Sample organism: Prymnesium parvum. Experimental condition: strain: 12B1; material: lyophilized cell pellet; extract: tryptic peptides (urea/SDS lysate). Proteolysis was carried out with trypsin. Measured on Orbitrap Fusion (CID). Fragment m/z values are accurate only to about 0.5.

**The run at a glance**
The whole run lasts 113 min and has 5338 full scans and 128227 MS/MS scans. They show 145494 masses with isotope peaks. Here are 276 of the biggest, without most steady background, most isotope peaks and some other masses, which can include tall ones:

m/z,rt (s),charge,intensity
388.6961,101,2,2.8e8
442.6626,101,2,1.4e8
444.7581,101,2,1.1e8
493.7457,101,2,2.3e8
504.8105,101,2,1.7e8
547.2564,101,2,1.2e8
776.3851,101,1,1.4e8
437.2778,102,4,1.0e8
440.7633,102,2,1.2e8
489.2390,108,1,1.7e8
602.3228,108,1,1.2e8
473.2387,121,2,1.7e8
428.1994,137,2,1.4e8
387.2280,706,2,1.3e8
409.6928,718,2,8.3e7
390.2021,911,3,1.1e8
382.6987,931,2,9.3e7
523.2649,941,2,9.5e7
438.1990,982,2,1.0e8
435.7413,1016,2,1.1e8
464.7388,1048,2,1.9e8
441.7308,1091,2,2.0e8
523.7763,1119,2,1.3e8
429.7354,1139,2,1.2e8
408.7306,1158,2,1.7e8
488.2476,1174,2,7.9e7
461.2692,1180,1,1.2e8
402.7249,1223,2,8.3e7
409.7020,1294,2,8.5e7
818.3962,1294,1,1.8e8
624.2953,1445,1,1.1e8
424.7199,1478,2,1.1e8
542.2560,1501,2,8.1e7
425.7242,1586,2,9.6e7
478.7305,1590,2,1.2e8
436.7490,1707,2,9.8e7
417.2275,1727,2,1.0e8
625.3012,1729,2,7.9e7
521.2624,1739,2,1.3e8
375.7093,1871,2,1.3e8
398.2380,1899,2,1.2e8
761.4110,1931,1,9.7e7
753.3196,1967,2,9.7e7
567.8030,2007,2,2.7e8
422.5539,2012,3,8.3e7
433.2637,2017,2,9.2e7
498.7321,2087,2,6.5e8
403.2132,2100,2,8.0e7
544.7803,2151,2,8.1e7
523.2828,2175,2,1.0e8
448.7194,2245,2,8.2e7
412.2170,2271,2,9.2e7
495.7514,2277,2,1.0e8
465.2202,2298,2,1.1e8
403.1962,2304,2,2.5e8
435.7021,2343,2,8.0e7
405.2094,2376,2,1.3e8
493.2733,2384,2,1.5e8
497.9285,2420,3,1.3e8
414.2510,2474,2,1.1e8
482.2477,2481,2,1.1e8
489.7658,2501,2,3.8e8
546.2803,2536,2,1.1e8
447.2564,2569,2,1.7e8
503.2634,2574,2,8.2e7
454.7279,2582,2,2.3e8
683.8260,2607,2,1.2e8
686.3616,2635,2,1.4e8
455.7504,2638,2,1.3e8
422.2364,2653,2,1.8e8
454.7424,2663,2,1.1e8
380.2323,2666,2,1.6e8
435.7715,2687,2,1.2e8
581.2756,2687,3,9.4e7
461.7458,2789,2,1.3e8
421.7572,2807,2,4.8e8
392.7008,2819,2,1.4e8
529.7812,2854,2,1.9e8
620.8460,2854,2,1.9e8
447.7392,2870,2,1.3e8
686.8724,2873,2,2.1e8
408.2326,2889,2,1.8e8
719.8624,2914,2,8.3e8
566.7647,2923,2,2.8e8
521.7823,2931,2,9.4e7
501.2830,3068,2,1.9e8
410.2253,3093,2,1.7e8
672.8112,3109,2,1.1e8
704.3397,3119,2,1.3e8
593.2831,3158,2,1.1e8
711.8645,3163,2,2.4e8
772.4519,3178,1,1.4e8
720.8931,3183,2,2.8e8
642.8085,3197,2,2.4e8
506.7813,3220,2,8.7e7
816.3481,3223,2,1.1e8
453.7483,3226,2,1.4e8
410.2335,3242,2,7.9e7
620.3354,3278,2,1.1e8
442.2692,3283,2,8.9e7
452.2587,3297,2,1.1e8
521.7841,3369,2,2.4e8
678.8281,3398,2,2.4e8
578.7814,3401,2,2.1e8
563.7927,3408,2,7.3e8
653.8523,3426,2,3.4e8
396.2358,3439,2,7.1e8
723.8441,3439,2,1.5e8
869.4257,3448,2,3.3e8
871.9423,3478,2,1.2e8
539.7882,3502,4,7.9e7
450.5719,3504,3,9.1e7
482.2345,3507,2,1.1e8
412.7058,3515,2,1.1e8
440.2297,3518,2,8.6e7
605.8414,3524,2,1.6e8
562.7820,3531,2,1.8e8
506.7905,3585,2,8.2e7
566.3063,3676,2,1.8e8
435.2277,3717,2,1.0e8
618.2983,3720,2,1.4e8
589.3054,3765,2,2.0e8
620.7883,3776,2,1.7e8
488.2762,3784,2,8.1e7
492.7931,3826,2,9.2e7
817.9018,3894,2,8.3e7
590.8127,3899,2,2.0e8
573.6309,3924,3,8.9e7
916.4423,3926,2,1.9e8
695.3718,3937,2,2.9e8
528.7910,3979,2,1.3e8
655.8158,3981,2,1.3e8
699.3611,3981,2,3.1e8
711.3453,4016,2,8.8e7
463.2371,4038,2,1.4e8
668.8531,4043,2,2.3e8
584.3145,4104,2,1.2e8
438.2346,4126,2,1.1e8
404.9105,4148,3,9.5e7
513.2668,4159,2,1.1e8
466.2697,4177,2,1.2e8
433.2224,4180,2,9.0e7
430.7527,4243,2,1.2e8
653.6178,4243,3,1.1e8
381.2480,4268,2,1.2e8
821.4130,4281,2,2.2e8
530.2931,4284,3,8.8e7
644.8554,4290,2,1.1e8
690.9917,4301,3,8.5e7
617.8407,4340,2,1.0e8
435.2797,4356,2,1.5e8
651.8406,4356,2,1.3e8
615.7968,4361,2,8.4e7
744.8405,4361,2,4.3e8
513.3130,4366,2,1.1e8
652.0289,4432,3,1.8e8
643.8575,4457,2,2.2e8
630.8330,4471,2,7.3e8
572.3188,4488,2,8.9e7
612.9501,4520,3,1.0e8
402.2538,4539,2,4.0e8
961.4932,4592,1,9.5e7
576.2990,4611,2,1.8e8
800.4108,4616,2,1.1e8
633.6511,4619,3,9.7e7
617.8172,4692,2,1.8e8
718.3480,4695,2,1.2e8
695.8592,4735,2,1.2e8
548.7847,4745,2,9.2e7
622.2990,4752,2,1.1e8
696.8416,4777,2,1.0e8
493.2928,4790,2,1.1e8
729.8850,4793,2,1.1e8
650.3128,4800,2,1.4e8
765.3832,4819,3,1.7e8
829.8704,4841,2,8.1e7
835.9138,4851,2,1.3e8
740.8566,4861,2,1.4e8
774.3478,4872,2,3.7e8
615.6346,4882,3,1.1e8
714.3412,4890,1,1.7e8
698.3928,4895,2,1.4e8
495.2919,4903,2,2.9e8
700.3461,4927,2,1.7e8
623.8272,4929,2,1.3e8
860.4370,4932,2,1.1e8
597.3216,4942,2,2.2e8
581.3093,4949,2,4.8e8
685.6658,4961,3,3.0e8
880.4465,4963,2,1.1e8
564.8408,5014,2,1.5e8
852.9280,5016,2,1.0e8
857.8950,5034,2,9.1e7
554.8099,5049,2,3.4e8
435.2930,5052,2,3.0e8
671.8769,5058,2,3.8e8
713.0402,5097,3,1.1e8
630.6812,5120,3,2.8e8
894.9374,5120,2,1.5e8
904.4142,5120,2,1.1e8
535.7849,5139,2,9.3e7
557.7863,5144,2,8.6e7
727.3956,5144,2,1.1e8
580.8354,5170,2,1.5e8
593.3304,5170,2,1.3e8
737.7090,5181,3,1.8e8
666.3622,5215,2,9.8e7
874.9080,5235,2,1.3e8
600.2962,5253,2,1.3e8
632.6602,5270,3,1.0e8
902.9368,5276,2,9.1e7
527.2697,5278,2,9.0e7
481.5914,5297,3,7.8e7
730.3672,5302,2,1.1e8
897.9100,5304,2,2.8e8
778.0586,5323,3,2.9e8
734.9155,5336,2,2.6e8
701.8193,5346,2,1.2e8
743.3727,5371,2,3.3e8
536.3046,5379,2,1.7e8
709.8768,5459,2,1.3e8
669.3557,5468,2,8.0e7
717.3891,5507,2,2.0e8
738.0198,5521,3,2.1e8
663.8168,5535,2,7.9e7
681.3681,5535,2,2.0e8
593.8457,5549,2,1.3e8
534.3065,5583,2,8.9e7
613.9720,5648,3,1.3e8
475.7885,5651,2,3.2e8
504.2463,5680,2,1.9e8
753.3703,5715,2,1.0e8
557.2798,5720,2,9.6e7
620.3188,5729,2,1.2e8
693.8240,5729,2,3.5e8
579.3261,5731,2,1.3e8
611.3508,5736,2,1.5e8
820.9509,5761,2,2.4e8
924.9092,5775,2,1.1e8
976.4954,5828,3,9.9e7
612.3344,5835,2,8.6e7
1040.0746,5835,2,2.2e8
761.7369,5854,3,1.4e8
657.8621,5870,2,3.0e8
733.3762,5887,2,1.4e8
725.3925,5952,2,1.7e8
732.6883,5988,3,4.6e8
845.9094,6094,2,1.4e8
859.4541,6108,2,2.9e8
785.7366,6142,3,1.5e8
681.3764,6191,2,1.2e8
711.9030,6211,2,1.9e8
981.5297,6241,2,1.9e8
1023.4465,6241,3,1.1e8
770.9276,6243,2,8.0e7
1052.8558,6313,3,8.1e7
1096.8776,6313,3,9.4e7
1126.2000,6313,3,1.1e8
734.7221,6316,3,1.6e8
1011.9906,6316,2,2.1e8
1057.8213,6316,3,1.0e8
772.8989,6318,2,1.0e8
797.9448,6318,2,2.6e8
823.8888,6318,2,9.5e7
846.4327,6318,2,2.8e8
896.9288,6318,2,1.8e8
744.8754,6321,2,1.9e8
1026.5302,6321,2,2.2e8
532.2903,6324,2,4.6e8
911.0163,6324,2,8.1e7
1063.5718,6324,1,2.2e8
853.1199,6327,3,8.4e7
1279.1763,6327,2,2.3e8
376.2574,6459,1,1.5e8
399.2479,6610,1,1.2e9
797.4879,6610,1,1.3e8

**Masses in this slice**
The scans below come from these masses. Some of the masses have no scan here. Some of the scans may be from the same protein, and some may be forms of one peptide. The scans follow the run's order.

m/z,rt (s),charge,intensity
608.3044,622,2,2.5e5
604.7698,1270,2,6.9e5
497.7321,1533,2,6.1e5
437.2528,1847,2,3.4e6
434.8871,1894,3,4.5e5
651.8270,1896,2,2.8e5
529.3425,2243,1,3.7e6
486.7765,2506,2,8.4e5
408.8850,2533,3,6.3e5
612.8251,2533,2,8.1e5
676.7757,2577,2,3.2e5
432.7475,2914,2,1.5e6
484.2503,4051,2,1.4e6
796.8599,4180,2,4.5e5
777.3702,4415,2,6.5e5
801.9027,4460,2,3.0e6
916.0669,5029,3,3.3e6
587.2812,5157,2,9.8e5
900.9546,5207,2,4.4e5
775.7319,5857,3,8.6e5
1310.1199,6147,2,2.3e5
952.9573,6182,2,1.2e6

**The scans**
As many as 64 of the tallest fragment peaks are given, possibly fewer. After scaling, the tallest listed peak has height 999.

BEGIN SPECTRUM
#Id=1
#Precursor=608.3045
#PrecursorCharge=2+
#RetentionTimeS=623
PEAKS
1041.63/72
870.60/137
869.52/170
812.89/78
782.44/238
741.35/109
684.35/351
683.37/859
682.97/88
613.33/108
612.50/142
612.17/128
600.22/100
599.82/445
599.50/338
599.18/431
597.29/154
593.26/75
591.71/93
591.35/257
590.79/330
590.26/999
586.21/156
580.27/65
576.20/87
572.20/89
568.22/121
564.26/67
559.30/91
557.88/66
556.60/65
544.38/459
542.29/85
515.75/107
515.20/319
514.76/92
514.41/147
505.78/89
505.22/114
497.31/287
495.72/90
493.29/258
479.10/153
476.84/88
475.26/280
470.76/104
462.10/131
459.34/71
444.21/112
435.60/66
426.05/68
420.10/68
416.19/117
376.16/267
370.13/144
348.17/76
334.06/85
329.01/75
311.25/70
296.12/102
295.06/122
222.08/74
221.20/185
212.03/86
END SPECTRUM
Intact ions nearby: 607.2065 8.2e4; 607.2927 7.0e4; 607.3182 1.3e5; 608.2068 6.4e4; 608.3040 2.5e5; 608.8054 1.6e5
Peak assignments: 376.16 = y3, 475.26 = y4, 683.37 = y6, 782.44 = y7, 869.52 = y8, 470.76 = y9^2+, 514.41 = y10^2+, 557.88 = y11^2+, 741.35 = b8, 1041.63 = b11, 416.19 = b5-H2O, 515.20 = b6-H2O, 586.21 = b7-H2O, 599.18 = prec-H2O^2+, 684.35 = y6 isotope
Top hit: TSSASVAHVNSR
Match probability: 99%

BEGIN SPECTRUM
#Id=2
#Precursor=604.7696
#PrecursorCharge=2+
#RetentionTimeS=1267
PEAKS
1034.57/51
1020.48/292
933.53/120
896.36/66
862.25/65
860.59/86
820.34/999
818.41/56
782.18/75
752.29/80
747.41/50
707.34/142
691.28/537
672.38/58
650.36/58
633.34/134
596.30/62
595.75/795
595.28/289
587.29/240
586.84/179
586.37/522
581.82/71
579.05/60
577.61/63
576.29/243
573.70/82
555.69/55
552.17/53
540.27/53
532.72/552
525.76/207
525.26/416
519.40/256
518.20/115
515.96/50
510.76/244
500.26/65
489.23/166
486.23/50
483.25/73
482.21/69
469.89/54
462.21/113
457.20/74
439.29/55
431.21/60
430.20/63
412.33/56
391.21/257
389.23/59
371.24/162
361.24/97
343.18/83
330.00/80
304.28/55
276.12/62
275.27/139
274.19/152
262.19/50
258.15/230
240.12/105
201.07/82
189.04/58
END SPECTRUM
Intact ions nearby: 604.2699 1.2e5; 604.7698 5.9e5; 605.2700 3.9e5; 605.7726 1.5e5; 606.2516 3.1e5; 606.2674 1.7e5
Peak assignments: 304.28 = y2, 391.21 = y3, 462.21 = y4, 519.40 = y5, 576.29 = y6, 691.28 = y7, 820.34 = y8, 933.53 = y9, 1020.48 = y10, 510.76 = y10^2+, 189.04 = b2, 276.12 = b3, 389.23 = b4, 518.20 = b5, 633.34 = b6, 747.41 = b8, 818.41 = b9, 1034.57 = b11, 258.15 = b3-H2O, 371.24 = b4-H2O, 500.26 = b5-H2O, 672.38 = b7-H2O, 361.24 = a4, 595.75 = prec-H2O^2+
Top hit: STSIEDGGASER
Match probability: 99%

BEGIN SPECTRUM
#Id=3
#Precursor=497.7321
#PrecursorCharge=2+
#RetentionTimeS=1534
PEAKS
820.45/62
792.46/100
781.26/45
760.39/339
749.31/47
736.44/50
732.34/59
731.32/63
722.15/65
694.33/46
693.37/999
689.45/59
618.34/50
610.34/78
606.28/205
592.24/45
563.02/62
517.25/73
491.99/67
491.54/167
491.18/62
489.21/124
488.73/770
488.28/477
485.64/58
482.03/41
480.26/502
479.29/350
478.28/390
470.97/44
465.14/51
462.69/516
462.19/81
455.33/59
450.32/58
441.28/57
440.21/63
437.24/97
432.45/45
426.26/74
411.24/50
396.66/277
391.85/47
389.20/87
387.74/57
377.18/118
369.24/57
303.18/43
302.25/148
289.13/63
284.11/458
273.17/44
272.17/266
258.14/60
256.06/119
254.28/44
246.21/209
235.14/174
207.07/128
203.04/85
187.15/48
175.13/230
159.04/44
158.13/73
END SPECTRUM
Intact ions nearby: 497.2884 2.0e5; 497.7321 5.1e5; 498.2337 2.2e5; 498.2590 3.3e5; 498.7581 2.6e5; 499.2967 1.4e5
Peak assignments: 246.21 = y2, 377.18 = y3, 478.28 = y4, 606.28 = y5, 693.37 = y6, 792.46 = y7, 396.66 = y7^2+, 440.21 = y8^2+, 203.04 = b2, 302.25 = b3, 389.20 = b4, 517.25 = b5, 618.34 = b6, 749.31 = b7, 820.45 = b8, 158.13 = y1-NH3, 284.11 = b3-H2O, 731.32 = b7-H2O, 175.13 = y1 or a2, 488.73 = prec-H2O^2+, 694.33 = y6 isotope
Top hit: DSVSQTMAR
Match probability: 99%

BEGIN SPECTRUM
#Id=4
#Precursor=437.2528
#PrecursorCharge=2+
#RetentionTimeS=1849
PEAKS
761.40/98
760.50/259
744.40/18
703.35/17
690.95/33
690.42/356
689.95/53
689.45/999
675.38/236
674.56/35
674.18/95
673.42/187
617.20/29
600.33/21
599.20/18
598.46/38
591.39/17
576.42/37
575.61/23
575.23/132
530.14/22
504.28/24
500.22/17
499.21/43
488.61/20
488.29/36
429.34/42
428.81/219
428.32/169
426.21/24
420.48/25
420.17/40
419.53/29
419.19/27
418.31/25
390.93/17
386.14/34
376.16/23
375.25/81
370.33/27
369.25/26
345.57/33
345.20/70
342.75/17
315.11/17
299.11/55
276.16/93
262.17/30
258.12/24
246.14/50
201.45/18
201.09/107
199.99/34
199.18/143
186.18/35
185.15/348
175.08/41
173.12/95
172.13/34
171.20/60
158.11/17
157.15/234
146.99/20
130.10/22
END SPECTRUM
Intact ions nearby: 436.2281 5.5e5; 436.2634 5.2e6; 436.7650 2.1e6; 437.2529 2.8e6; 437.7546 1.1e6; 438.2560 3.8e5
Peak assignments: 146.99 = y1, 276.16 = y2, 375.25 = y3, 488.29 = y4, 575.23 = y5, 689.45 = y6, 760.50 = y7, 185.15 = b2, 299.11 = b3, 386.14 = b4, 499.21 = b5, 598.46 = b6, 130.10 = y1-NH3, 258.12 = y2-H2O, 369.25 = b4-NH3, 157.15 = a2, 428.32 = prec-H2O^2+, 376.16 = y3 isotope, 500.22 = b5 isotope, 761.40 = y7 isotope
Top hit: LANSLVEK
Match probability: 99%

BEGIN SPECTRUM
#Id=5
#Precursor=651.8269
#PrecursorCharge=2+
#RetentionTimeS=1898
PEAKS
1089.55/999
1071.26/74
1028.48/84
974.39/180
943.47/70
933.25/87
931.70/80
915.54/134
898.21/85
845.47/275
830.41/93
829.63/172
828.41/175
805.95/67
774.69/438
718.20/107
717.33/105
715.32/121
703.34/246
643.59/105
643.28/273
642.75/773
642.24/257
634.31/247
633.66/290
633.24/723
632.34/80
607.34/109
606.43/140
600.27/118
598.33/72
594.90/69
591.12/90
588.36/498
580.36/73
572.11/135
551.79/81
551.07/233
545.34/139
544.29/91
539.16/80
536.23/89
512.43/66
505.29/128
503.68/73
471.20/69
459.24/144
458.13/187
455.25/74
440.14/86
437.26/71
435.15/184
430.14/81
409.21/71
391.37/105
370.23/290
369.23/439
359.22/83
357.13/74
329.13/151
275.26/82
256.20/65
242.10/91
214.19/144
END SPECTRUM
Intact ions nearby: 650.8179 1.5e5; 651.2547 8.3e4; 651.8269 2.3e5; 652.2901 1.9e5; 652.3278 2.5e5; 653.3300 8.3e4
Peak assignments: 275.26 = y2, 588.36 = y5, 703.34 = y6, 845.47 = y8, 974.39 = y9, 1089.55 = y10, 545.34 = y10^2+, 594.90 = y11^2+, 214.19 = b2, 329.13 = b3, 458.13 = b4, 600.27 = b6, 715.32 = b7, 1028.48 = b10, 828.41 = y8-NH3, 440.14 = b4-H2O, 430.14 = a4, 642.75 = prec-H2O^2+
Top hit: NVDEAADAELKK
Match probability: 99%

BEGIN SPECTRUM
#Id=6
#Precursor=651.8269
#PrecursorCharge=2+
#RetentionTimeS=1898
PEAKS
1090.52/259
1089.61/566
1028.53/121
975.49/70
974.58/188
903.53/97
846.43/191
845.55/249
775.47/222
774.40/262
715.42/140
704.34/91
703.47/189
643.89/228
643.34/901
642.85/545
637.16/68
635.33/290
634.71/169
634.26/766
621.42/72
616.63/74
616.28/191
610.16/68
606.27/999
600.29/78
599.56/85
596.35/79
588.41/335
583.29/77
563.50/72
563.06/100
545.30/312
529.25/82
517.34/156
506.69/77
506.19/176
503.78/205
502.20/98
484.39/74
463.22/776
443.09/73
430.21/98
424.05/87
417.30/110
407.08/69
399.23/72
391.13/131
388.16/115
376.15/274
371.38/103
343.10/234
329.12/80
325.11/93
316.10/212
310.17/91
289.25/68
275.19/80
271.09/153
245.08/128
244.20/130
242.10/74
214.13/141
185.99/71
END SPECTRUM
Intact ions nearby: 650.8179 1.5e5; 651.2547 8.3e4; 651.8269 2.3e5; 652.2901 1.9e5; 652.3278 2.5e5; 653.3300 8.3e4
The same precursor as scan 5 and at about the same time. Recurring here: that scan's b10, y2, y5, y6, y8, y9, y10 and y10^2+.
Peak assignments: 275.19 = y2, 517.34 = y4, 588.41 = y5, 703.47 = y6, 774.40 = y7, 845.55 = y8, 974.58 = y9, 1089.61 = y10, 545.30 = y10^2+, 214.13 = b2, 329.12 = b3, 529.25 = b5, 600.29 = b6, 715.42 = b7, 1028.53 = b10, 371.38 = y3-NH3, 583.29 = b6-NH3, 430.21 = a4, 642.85 = prec-H2O^2+, 704.34 = y6 isotope, 975.49 = y9 isotope, 1090.52 = y10 isotope
Top hit: NVDEAADAELKK
Match probability: 99%

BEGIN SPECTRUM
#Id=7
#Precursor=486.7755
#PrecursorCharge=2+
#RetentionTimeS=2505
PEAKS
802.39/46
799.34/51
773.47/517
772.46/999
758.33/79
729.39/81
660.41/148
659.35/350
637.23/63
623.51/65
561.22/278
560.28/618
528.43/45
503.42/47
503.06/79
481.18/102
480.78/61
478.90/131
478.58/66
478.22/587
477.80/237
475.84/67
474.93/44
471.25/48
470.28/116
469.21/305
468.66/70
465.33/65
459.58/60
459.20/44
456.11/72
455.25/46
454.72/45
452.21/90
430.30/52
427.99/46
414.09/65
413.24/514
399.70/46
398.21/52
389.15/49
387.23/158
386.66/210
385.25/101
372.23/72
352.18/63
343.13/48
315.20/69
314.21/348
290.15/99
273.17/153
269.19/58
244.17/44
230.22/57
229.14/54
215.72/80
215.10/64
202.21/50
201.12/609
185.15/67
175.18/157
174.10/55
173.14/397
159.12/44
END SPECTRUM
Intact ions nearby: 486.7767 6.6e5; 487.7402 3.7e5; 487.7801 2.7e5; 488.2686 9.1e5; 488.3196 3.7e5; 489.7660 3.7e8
Peak assignments: 175.18 = y1, 290.15 = y2, 389.15 = y3, 560.28 = y5, 659.35 = y6, 772.46 = y7, 386.66 = y7^2+, 201.12 = b2, 314.21 = b3, 413.24 = b4, 273.17 = y2-NH3, 372.23 = y3-NH3, 452.21 = b5-H2O, 173.14 = a2, 385.25 = a4, 477.80 = prec-H2O^2+, 414.09 = b4 isotope, 561.22 = y5 isotope, 660.41 = y6 isotope, 773.47 = y7 isotope
Top hit: TVLVGNVDR
Match probability: 99%

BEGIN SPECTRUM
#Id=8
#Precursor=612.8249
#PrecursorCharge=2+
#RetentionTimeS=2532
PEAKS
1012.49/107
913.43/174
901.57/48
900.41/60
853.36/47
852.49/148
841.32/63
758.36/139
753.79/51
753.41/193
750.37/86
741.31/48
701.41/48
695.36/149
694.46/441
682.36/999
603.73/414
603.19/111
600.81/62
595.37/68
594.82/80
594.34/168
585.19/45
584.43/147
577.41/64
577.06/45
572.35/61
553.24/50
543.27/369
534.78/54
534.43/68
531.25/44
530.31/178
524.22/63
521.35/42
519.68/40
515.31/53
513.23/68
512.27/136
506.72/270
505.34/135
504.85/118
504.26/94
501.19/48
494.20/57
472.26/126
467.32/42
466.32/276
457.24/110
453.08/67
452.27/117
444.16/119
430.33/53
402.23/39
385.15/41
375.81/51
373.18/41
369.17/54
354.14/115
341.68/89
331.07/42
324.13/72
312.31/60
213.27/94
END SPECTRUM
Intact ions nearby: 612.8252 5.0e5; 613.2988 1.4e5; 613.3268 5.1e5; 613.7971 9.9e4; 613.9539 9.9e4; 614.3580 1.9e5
Peak assignments: 682.36 = y7, 341.68 = y7^2+, 753.41 = y8, 913.43 = y9, 457.24 = y9^2+, 1012.49 = y10, 506.72 = y10^2+, 213.27 = b2, 312.31 = b3, 472.26 = b4, 543.27 = b5, 444.16 = a4, 515.31 = a5, 603.73 = prec-H2O^2+
Top hit: VIVC(+57.02)APPGAQGR
Match probability: 90%

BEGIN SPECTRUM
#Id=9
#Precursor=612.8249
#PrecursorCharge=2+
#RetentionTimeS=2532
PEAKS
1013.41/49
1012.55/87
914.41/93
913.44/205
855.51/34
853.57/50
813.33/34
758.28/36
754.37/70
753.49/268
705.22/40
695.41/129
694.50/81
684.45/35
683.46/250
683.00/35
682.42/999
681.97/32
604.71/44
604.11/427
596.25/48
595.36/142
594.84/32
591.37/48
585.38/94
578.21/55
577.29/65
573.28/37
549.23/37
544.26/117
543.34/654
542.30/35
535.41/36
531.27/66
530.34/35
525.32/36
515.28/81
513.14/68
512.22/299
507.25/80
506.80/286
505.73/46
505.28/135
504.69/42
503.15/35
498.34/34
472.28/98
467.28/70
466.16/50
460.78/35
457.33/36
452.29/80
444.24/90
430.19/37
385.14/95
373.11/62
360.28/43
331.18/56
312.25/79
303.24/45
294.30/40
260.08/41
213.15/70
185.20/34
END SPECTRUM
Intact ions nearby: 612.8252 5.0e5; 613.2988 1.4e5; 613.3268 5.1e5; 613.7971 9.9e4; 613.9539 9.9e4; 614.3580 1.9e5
The same precursor as scan 8 and at about the same time. Recurring here: that scan's b4, b5, y7, y8, y9, y9^2+, y10 and y10^2+.
Peak assignments: 360.28 = y3, 585.38 = y6, 682.42 = y7, 753.49 = y8, 913.44 = y9, 457.33 = y9^2+, 1012.55 = y10, 506.80 = y10^2+, 213.15 = b2, 312.25 = b3, 472.28 = b4, 543.34 = b5, 294.30 = b3-H2O, 525.32 = b5-H2O, 185.20 = a2, 444.24 = a4, 515.28 = a5, 604.11 = prec-H2O^2+, 544.26 = b5 isotope, 754.37 = y8 isotope, 914.41 = y9 isotope, 1013.41 = y10 isotope
Top hit: VIVC(+57.02)APPGAQGR
Match probability: 99%

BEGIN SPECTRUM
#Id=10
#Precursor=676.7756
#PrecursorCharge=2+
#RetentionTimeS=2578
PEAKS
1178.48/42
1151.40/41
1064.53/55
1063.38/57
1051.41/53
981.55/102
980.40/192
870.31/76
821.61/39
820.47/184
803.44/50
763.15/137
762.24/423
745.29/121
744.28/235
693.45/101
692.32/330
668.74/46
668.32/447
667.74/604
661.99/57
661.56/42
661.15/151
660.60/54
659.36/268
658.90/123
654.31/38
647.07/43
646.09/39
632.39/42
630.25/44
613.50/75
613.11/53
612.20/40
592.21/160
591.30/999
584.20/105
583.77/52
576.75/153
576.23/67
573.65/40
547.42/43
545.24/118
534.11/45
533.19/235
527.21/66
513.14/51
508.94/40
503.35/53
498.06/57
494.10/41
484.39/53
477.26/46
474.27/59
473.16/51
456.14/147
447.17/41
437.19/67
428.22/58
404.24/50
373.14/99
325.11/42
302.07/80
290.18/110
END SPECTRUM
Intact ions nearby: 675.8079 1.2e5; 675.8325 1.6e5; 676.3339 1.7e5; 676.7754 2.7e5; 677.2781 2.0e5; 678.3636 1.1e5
Peak assignments: 290.18 = y2, 437.19 = y3, 494.10 = y4, 591.30 = y5, 692.32 = y6, 820.47 = y7, 980.40 = y8, 1051.41 = y9, 584.20 = y10^2+, 302.07 = b3, 373.14 = b4, 533.19 = b5, 661.15 = b6, 762.24 = b7, 1063.38 = b10, 1178.48 = b11, 477.26 = y4-NH3, 803.44 = y7-NH3, 744.28 = b7-H2O, 667.74 = prec-H2O^2+, 534.11 = b5 isotope, 592.21 = y5 isotope, 693.45 = y6 isotope, 763.15 = b7 isotope, 821.61 = y7 isotope, 981.55 = y8 isotope
Top hit: DADAC(+57.02)QTPGFDR
Match probability: 99%

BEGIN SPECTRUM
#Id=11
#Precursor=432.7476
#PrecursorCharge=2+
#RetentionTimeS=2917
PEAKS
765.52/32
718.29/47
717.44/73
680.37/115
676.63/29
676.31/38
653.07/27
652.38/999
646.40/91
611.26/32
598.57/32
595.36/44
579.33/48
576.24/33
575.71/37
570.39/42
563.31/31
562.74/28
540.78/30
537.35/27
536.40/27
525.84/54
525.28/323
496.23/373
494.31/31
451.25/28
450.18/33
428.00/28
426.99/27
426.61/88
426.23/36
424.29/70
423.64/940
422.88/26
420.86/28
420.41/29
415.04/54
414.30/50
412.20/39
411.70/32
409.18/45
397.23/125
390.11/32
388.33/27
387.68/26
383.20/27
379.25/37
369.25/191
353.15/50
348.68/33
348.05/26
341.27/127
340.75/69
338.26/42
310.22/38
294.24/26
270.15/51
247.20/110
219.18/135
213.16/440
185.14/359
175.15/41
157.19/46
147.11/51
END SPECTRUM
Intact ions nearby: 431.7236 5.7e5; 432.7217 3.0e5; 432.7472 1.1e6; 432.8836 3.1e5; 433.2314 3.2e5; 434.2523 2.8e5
Peak assignments: 175.15 = y1, 338.26 = y2, 409.18 = y3, 496.23 = y4, 595.36 = y5, 652.38 = y6, 213.16 = b2, 270.15 = b3, 369.25 = b4, 185.14 = a2, 341.27 = a4, 423.64 = prec-H2O^2+
Top hit: VLGVSAYR
Match probability: 99%

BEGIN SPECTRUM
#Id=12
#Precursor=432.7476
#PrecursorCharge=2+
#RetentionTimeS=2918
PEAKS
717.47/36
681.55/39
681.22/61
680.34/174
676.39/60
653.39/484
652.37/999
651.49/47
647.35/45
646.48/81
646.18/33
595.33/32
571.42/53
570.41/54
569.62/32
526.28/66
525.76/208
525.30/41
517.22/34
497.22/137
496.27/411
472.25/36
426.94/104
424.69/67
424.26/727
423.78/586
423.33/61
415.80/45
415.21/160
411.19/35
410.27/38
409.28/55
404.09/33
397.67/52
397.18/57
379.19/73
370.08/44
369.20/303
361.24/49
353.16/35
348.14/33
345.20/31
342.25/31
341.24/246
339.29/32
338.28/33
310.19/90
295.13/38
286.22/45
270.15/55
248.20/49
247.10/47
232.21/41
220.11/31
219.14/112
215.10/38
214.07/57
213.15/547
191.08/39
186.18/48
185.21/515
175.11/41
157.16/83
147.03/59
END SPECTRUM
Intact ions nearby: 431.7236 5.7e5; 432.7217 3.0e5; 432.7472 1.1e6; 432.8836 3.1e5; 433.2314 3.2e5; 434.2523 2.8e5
The same precursor as scan 11 and at about the same time. Recurring here: that scan's b3, b4, y1, y2, y3, y4, y5 and y6.
Peak assignments: 175.11 = y1, 338.28 = y2, 409.28 = y3, 496.27 = y4, 595.33 = y5, 652.37 = y6, 213.15 = b2, 270.15 = b3, 369.20 = b4, 157.16 = y1-H2O, 185.21 = a2, 341.24 = a4, 423.78 = prec-H2O^2+, 370.08 = b4 isotope, 497.22 = y4 isotope, 653.39 = y6 isotope
Top hit: VLGVSAYR
Match probability: 99%

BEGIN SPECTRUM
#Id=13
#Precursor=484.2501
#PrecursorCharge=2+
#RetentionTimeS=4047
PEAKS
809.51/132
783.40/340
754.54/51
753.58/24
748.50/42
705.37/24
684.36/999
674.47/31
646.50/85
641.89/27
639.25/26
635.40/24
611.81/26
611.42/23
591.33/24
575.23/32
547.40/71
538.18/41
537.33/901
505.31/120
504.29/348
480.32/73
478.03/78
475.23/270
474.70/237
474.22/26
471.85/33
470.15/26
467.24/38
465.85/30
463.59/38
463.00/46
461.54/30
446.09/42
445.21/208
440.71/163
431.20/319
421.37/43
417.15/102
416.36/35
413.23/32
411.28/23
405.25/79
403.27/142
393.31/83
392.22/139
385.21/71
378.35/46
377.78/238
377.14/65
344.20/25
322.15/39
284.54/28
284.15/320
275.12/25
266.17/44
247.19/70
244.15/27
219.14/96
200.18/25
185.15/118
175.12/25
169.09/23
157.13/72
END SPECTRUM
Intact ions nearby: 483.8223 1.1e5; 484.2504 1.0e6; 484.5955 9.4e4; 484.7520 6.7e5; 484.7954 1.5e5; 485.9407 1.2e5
Peak assignments: 175.12 = y1, 480.32 = y4, 537.33 = y5, 684.36 = y6, 783.40 = y7, 392.22 = y7^2+, 440.71 = y8^2+, 185.15 = b2, 284.15 = b3, 431.20 = b4, 575.23 = b6, 266.17 = b3-H2O, 413.23 = b4-H2O, 403.27 = a4, 475.23 = prec-H2O^2+, 538.18 = y5 isotope
Top hit: SPVFGSFAR
Match probability: 99%

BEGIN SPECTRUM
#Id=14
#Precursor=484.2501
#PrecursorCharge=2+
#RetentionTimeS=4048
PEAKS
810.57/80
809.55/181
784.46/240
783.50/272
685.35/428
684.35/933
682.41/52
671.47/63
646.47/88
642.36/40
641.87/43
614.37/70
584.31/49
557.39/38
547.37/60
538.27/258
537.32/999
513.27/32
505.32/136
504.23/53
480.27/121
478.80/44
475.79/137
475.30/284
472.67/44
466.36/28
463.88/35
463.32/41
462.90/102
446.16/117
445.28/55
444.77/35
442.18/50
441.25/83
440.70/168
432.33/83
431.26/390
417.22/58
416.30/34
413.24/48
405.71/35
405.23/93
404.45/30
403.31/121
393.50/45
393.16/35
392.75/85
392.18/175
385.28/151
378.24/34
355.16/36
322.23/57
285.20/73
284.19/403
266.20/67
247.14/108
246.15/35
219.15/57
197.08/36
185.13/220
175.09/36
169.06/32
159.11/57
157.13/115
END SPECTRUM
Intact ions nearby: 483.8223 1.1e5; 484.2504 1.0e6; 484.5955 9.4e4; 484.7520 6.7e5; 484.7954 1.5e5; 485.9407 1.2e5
Same precursor as scan 13 and at about the same time. The peaks in common include scan 13's b4, y1, y4, y5, y6, y7, y7^2+ and y8^2+.
Peak assignments: 175.09 = y1, 246.15 = y2, 480.27 = y4, 537.32 = y5, 684.35 = y6, 783.50 = y7, 392.18 = y7^2+, 440.70 = y8^2+, 185.13 = b2, 284.19 = b3, 431.26 = b4, 463.32 = y4-NH3, 266.20 = b3-H2O, 413.24 = b4-H2O, 557.39 = b6-H2O, 403.31 = a4, 157.13 = a2 or y1-H2O, 475.30 = prec-H2O^2+, 432.33 = b4 isotope, 538.27 = y5 isotope, 685.35 = y6 isotope
Top hit: SPVFGSFAR
Match probability: 99%

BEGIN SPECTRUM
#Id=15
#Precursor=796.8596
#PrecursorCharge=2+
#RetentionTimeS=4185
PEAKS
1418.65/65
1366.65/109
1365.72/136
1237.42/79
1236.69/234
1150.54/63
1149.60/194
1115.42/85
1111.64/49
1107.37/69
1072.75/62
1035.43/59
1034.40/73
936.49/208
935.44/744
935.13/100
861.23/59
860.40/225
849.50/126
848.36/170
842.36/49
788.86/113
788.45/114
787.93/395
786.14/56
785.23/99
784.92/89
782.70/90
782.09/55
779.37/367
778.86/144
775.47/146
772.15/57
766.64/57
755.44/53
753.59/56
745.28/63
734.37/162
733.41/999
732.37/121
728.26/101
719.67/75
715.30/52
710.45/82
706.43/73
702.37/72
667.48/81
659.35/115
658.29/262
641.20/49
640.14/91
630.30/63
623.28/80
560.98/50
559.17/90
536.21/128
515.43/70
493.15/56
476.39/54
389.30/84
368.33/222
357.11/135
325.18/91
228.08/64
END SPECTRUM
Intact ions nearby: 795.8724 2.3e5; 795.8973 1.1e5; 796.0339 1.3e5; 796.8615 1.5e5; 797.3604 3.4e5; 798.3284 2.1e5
Peak assignments: 389.30 = y3, 476.39 = y4, 733.41 = y6, 848.36 = y7, 935.44 = y8, 1034.40 = y9, 1149.60 = y10, 1236.69 = y11, 1365.72 = y12, 228.08 = b2, 357.11 = b3, 559.17 = b5, 658.29 = b6, 745.28 = b7, 860.40 = b8, 1418.65 = b13, 715.30 = y6-H2O, 640.14 = b6-H2O, 728.26 = b7-NH3, 842.36 = b8-H2O, 630.30 = a6, 787.93 = prec-H2O^2+, 659.35 = b6 isotope, 734.37 = y6 isotope, 861.23 = b8 isotope, 936.49 = y8 isotope, 1035.43 = y9 isotope, 1150.54 = y10 isotope, 1366.65 = y12 isotope
Top hit: NIESDVSDPC(+57.02)STLR
Match probability: 99%

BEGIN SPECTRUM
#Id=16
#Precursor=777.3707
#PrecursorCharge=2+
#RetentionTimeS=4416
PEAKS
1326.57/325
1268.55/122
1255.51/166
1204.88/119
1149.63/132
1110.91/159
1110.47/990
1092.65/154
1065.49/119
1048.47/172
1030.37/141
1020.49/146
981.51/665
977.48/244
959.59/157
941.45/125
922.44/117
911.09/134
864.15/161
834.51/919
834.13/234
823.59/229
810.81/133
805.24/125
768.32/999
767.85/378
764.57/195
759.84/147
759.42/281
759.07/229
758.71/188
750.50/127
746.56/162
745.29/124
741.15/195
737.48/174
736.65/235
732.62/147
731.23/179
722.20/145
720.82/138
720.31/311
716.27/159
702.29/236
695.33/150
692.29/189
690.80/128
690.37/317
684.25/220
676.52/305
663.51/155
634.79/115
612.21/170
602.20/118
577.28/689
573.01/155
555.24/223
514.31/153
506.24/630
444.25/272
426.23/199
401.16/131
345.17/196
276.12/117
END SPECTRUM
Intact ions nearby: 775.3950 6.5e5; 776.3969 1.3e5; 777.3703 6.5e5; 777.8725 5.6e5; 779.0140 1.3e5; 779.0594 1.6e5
Peak assignments: 276.12 = y2, 506.24 = y4, 577.28 = y5, 690.37 = y6, 834.51 = y8, 981.51 = y9, 1110.47 = y10, 345.17 = b4, 444.25 = b5, 720.31 = b7, 977.48 = b10, 1048.47 = b11, 1149.63 = b12, 426.23 = b5-H2O, 555.24 = b6-H2O, 702.29 = b7-H2O, 692.29 = a7, 1020.49 = a11, 768.32 = prec-H2O^2+
Top hit: ATDGVEFGSIATETR
Match probability: 99%

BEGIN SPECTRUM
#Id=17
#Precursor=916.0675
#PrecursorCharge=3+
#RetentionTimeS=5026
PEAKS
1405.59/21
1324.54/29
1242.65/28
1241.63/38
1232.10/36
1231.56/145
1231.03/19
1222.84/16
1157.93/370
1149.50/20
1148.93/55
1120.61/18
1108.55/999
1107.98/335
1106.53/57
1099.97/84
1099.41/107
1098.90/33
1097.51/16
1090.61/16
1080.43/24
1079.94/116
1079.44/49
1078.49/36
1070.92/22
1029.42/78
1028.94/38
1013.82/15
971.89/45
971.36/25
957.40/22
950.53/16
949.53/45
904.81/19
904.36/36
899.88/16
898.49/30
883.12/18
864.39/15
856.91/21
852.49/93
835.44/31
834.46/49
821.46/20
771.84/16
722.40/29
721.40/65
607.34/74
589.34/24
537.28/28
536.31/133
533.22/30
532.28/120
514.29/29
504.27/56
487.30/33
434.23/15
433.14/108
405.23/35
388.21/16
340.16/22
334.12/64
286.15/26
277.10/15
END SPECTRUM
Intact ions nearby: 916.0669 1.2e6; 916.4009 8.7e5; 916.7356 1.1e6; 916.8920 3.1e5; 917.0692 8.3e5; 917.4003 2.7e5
Peak assignments: 536.31 = y4, 607.34 = y5, 721.40 = y6, 834.46 = y7, 949.53 = y8, 1078.49 = y9, 1241.63 = y10, 856.91 = y14^2+, 971.36 = y16^2+, 1028.94 = y17^2+, 1079.94 = y18^2+, 1107.98 = y19^2+, 1157.93 = y20^2+, 286.15 = b3, 433.14 = b4, 532.28 = b5, 514.29 = b5-H2O, 405.23 = a4, 504.27 = a5, 1099.41 = y19-NH3^2+ or y19-H2O^2+, 434.23 = b4 isotope, 533.22 = b5 isotope, 537.28 = y4 isotope, 722.40 = y6 isotope, 835.44 = y7 isotope, 950.53 = y8 isotope, 1242.65 = y10 isotope
Top hit: VGEFVGTDDNGNHYYEDLNAPYTR
Match probability: 99%

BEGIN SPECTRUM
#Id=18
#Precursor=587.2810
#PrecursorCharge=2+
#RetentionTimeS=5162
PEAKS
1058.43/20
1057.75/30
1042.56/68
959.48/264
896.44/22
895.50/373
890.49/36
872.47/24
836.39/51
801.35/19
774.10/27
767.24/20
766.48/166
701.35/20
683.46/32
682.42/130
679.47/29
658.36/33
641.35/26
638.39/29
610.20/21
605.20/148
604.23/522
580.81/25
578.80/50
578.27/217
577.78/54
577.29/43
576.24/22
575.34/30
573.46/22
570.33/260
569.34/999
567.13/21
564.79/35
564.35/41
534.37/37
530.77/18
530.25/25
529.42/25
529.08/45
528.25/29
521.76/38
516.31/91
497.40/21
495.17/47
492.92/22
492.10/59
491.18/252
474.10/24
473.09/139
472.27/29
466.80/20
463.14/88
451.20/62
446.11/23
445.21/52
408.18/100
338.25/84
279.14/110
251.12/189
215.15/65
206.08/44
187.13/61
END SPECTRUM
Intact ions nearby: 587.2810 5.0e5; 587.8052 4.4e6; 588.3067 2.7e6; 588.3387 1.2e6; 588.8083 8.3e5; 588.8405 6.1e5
Peak assignments: 338.25 = y2, 451.20 = y3, 564.35 = y4, 679.47 = y5, 766.48 = y6, 895.50 = y7, 1042.56 = y8, 521.76 = y8^2+, 279.14 = b2, 408.18 = b3, 495.17 = b4, 610.20 = b5, 836.39 = b7, 251.12 = a2, 578.27 = prec-H2O^2+, 896.44 = y7 isotope
Top hit: MFESDLLYR
Match probability: 99%

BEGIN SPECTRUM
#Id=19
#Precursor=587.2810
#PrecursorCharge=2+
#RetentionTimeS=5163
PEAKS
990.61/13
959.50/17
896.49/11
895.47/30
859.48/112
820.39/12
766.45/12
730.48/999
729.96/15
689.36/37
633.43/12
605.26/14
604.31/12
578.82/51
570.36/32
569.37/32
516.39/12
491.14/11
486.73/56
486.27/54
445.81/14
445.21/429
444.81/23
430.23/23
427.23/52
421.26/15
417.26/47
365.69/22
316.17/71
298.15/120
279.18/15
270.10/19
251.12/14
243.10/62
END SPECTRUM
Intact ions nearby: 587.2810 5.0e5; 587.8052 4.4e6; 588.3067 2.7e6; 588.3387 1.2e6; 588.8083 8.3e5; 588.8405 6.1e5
Peak assignments: 895.47 = y7, 896.49 = y7 isotope
Top hit: MFESDLLYR
Match probability: 90%

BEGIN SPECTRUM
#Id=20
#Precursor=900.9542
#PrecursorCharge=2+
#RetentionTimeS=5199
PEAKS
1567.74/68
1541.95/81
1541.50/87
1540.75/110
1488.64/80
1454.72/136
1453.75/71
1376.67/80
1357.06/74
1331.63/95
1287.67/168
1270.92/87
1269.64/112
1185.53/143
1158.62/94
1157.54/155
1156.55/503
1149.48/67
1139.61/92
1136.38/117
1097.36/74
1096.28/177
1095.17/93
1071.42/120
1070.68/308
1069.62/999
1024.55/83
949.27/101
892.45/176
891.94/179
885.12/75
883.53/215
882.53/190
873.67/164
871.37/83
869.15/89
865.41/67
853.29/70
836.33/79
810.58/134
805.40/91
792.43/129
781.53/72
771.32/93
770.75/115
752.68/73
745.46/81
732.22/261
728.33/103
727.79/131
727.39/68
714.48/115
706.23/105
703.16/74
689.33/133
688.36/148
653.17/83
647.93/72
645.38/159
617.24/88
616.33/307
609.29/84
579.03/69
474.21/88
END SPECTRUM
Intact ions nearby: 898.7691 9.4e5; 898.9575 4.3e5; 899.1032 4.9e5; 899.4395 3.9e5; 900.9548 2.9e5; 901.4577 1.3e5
Peak assignments: 474.21 = y4, 616.33 = y6, 1069.62 = y11, 1156.55 = y12, 579.03 = y12^2+, 1269.64 = y13, 1453.75 = y15, 727.39 = y15^2+, 1540.75 = y16, 645.38 = b6, 732.22 = b7, 1185.53 = b12, 1139.61 = y12-NH3, 882.53 = b9-H2O, 714.48 = b7-H2O or y7-NH3, 891.94 = prec-H2O^2+, 1070.68 = y11 isotope, 1157.54 = y12 isotope
Top hit: YPSPSLSPAGLDAAEAVR
Match probability: 99%

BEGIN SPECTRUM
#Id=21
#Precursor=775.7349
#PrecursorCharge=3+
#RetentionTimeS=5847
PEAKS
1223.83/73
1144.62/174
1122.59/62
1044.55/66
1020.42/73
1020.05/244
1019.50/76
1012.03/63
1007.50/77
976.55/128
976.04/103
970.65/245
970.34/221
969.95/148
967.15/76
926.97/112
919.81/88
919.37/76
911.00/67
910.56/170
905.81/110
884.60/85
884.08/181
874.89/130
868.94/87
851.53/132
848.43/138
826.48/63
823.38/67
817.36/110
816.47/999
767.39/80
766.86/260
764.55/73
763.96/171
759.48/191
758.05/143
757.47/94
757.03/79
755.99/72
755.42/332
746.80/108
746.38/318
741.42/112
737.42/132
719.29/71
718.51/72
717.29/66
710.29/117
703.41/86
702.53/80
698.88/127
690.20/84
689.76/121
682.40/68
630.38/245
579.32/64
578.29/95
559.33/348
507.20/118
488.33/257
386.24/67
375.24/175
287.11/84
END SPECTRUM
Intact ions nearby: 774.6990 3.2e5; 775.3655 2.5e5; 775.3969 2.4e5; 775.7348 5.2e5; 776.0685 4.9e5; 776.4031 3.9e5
Peak assignments: 375.24 = y3, 488.33 = y4, 559.33 = y5, 630.38 = y6, 759.48 = y7, 816.47 = y8, 1144.62 = y11, 698.88 = b13^2+, 755.42 = b14^2+, 848.43 = b16^2+, 884.08 = b17^2+, 919.81 = b18^2+, 976.04 = b19^2+, 1012.03 = b20^2+, 741.42 = y7-H2O, 868.94 = y17-H2O^2+, 746.38 = b14-H2O^2+, 910.56 = b18-H2O^2+, 967.15 = b19-H2O^2+, 817.36 = y8 isotope
Top hit: LESIQSATHTINTLGEAAIAER
Match probability: 90%

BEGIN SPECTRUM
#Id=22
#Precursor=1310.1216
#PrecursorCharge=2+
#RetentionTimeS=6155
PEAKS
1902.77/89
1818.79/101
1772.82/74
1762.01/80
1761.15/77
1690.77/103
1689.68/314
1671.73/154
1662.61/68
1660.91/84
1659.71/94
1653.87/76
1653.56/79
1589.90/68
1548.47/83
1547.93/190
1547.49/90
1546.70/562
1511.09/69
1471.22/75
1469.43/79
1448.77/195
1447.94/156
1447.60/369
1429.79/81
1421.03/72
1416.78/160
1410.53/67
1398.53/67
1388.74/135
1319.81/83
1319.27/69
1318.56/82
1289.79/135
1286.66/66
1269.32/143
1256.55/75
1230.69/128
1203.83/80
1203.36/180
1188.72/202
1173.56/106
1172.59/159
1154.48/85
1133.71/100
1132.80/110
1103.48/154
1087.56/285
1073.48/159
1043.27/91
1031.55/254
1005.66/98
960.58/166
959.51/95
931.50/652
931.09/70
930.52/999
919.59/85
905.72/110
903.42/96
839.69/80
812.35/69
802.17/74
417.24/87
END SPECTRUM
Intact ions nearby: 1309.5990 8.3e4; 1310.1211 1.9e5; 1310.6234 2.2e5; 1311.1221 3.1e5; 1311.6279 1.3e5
Peak assignments: 417.24 = y3, 930.52 = y8, 1031.55 = y9, 1132.80 = y10, 1203.83 = y11, 1318.56 = y12, 1447.60 = y13, 1546.70 = y14, 1659.71 = y15, 1772.82 = y16, 960.58 = b9, 1073.48 = b10, 1172.59 = b11, 1416.78 = b13, 1689.68 = b16, 1429.79 = y13-H2O, 1154.48 = b11-H2O, 1398.53 = b13-H2O, 1671.73 = b16-H2O, 1133.71 = y10 isotope, 1173.56 = b11 isotope, 1660.91 = y15 isotope, 1690.77 = b16 isotope
Top hit: GISNADC(+57.02)ELIVEDATTPSSELIER
Match probability: 90%

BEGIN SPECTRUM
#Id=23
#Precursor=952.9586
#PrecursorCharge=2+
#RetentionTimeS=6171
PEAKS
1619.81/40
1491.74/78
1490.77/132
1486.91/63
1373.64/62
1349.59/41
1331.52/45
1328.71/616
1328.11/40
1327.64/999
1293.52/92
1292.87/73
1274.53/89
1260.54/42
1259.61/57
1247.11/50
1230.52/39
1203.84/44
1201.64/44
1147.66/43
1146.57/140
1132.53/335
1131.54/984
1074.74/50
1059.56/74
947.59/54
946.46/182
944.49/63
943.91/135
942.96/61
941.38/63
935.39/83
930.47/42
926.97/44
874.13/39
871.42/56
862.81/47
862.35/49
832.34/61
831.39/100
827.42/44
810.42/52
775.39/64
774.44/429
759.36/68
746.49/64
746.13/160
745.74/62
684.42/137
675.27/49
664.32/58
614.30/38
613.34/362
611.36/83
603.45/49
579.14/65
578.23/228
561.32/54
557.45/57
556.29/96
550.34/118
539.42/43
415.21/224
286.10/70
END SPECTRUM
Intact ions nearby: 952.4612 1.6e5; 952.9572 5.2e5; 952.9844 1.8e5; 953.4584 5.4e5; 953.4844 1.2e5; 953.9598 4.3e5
Peak assignments: 603.45 = y5, 1131.54 = y10, 1230.52 = y11, 1327.64 = y12, 664.32 = y12^2+, 1490.77 = y13, 746.13 = y13^2+, 1619.81 = y14, 810.42 = y14^2+, 286.10 = b2, 415.21 = b3, 578.23 = b4, 675.27 = b5, 774.44 = b6, 871.42 = b7, 1373.64 = b12, 550.34 = a4, 1274.53 = a11, 943.91 = prec-H2O^2+, 579.14 = b4 isotope, 775.39 = b6 isotope, 1132.53 = y10 isotope, 1491.74 = y13 isotope
Top hit: WVEYPVPSGTWAIEDR
Match probability: 99%

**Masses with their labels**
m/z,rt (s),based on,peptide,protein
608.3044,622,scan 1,TSSASVAHVNSR,Uncharacterized protein (A0AB34J8C4)
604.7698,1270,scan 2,STSIEDGGASER,PH domain-containing protein (A0AB34IWN7)
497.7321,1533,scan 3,DSVSQTMAR,PH domain-containing protein (A0AB34IWN7)
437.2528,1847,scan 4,LANSLVEK,NADH dehydrogenase [ubiquinone] 1 alpha subcomplex subunit 12 (A0AB34JD22)
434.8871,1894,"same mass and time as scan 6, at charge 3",NVDEAADAELKK,glutathione dehydrogenase (ascorbate) (A0AB34IDT4)
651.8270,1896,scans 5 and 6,NVDEAADAELKK,glutathione dehydrogenase (ascorbate) (A0AB34IDT4)
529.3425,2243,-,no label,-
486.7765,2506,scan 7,TVLVGNVDR,Pyrimidine 5-nucleotidase (A0AB34JA07)
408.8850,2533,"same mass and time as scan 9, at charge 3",VIVC(+57.02)APPGAQGR,Adenylate kinase (A0AB34JBK0)
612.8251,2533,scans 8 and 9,VIVC(+57.02)APPGAQGR,Adenylate kinase (A0AB34JBK0)
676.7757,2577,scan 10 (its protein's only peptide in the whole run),DADAC(+57.02)QTPGFDR,4-hydroxyphenylpyruvate dioxygenase (A0AB34JLC0) (rests on one peptide)
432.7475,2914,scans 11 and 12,VLGVSAYR,Uncharacterized protein (A0AB34JNZ6)
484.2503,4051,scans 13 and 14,SPVFGSFAR,glutathione dehydrogenase (ascorbate) (A0AB34IDT4)
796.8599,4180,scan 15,NIESDVSDPC(+57.02)STLR,Uncharacterized protein (A0AB34JNZ6)
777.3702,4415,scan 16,ATDGVEFGSIATETR,Uncharacterized protein (A0AB34J8C4)
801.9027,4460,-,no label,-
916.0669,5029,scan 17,VGEFVGTDDNGNHYYEDLNAPYTR,NADH dehydrogenase [ubiquinone] 1 alpha subcomplex subunit 12 (A0AB34JD22)
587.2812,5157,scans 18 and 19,MFESDLLYR,glutathione dehydrogenase (ascorbate) (A0AB34IDT4)
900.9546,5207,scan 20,YPSPSLSPAGLDAAEAVR,glutathione dehydrogenase (ascorbate) (A0AB34IDT4)
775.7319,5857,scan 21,LESIQSATHTINTLGEAAIAER,Uncharacterized protein (A0AB34J8C4)
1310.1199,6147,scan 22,GISNADC(+57.02)ELIVEDATTPSSELIER,Adenylate kinase (A0AB34JBK0)
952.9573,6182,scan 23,WVEYPVPSGTWAIEDR,NADH dehydrogenase [ubiquinone] 1 alpha subcomplex subunit 12 (A0AB34JD22)

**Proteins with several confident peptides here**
- Scans 1, 16 and 21: 3 peptides of Uncharacterized protein (AB1Y20_004159, A0AB34J8C4). These scans cover residues 91-105, 605-626 and 656-667 of its 707 residues.
- Scans 2 and 3: 2 peptides of PH domain-containing protein (AB1Y20_004597, A0AB34IWN7). These scans cover residues 70-78 and 167-178 of its 717 residues.
- Scans 4, 17 and 23: 3 peptides of NADH dehydrogenase [ubiquinone] 1 alpha subcomplex subunit 12 (AB1Y20_023374, A0AB34JD22). These scans cover residues 31-38, 84-107 and 110-125 of its 231 residues.
- Scans 5, 6, 13, 14, 18, 19 and 20: 4 peptides of glutathione dehydrogenase (ascorbate) (AB1Y20_014569, A0AB34IDT4). These scans cover residues 93-119, 123-134 and 200-208 of its 240 residues.
- Scans 8, 9 and 22: 2 peptides of Adenylate kinase (AB1Y20_022915, A0AB34JBK0). These scans cover residues 55-66 and 446-469 of its 477 residues.
- Scans 11, 12 and 15: 2 peptides of Uncharacterized protein (AB1Y20_018517, A0AB34JNZ6). These scans cover residues 79-86 and 107-120 of its 478 residues.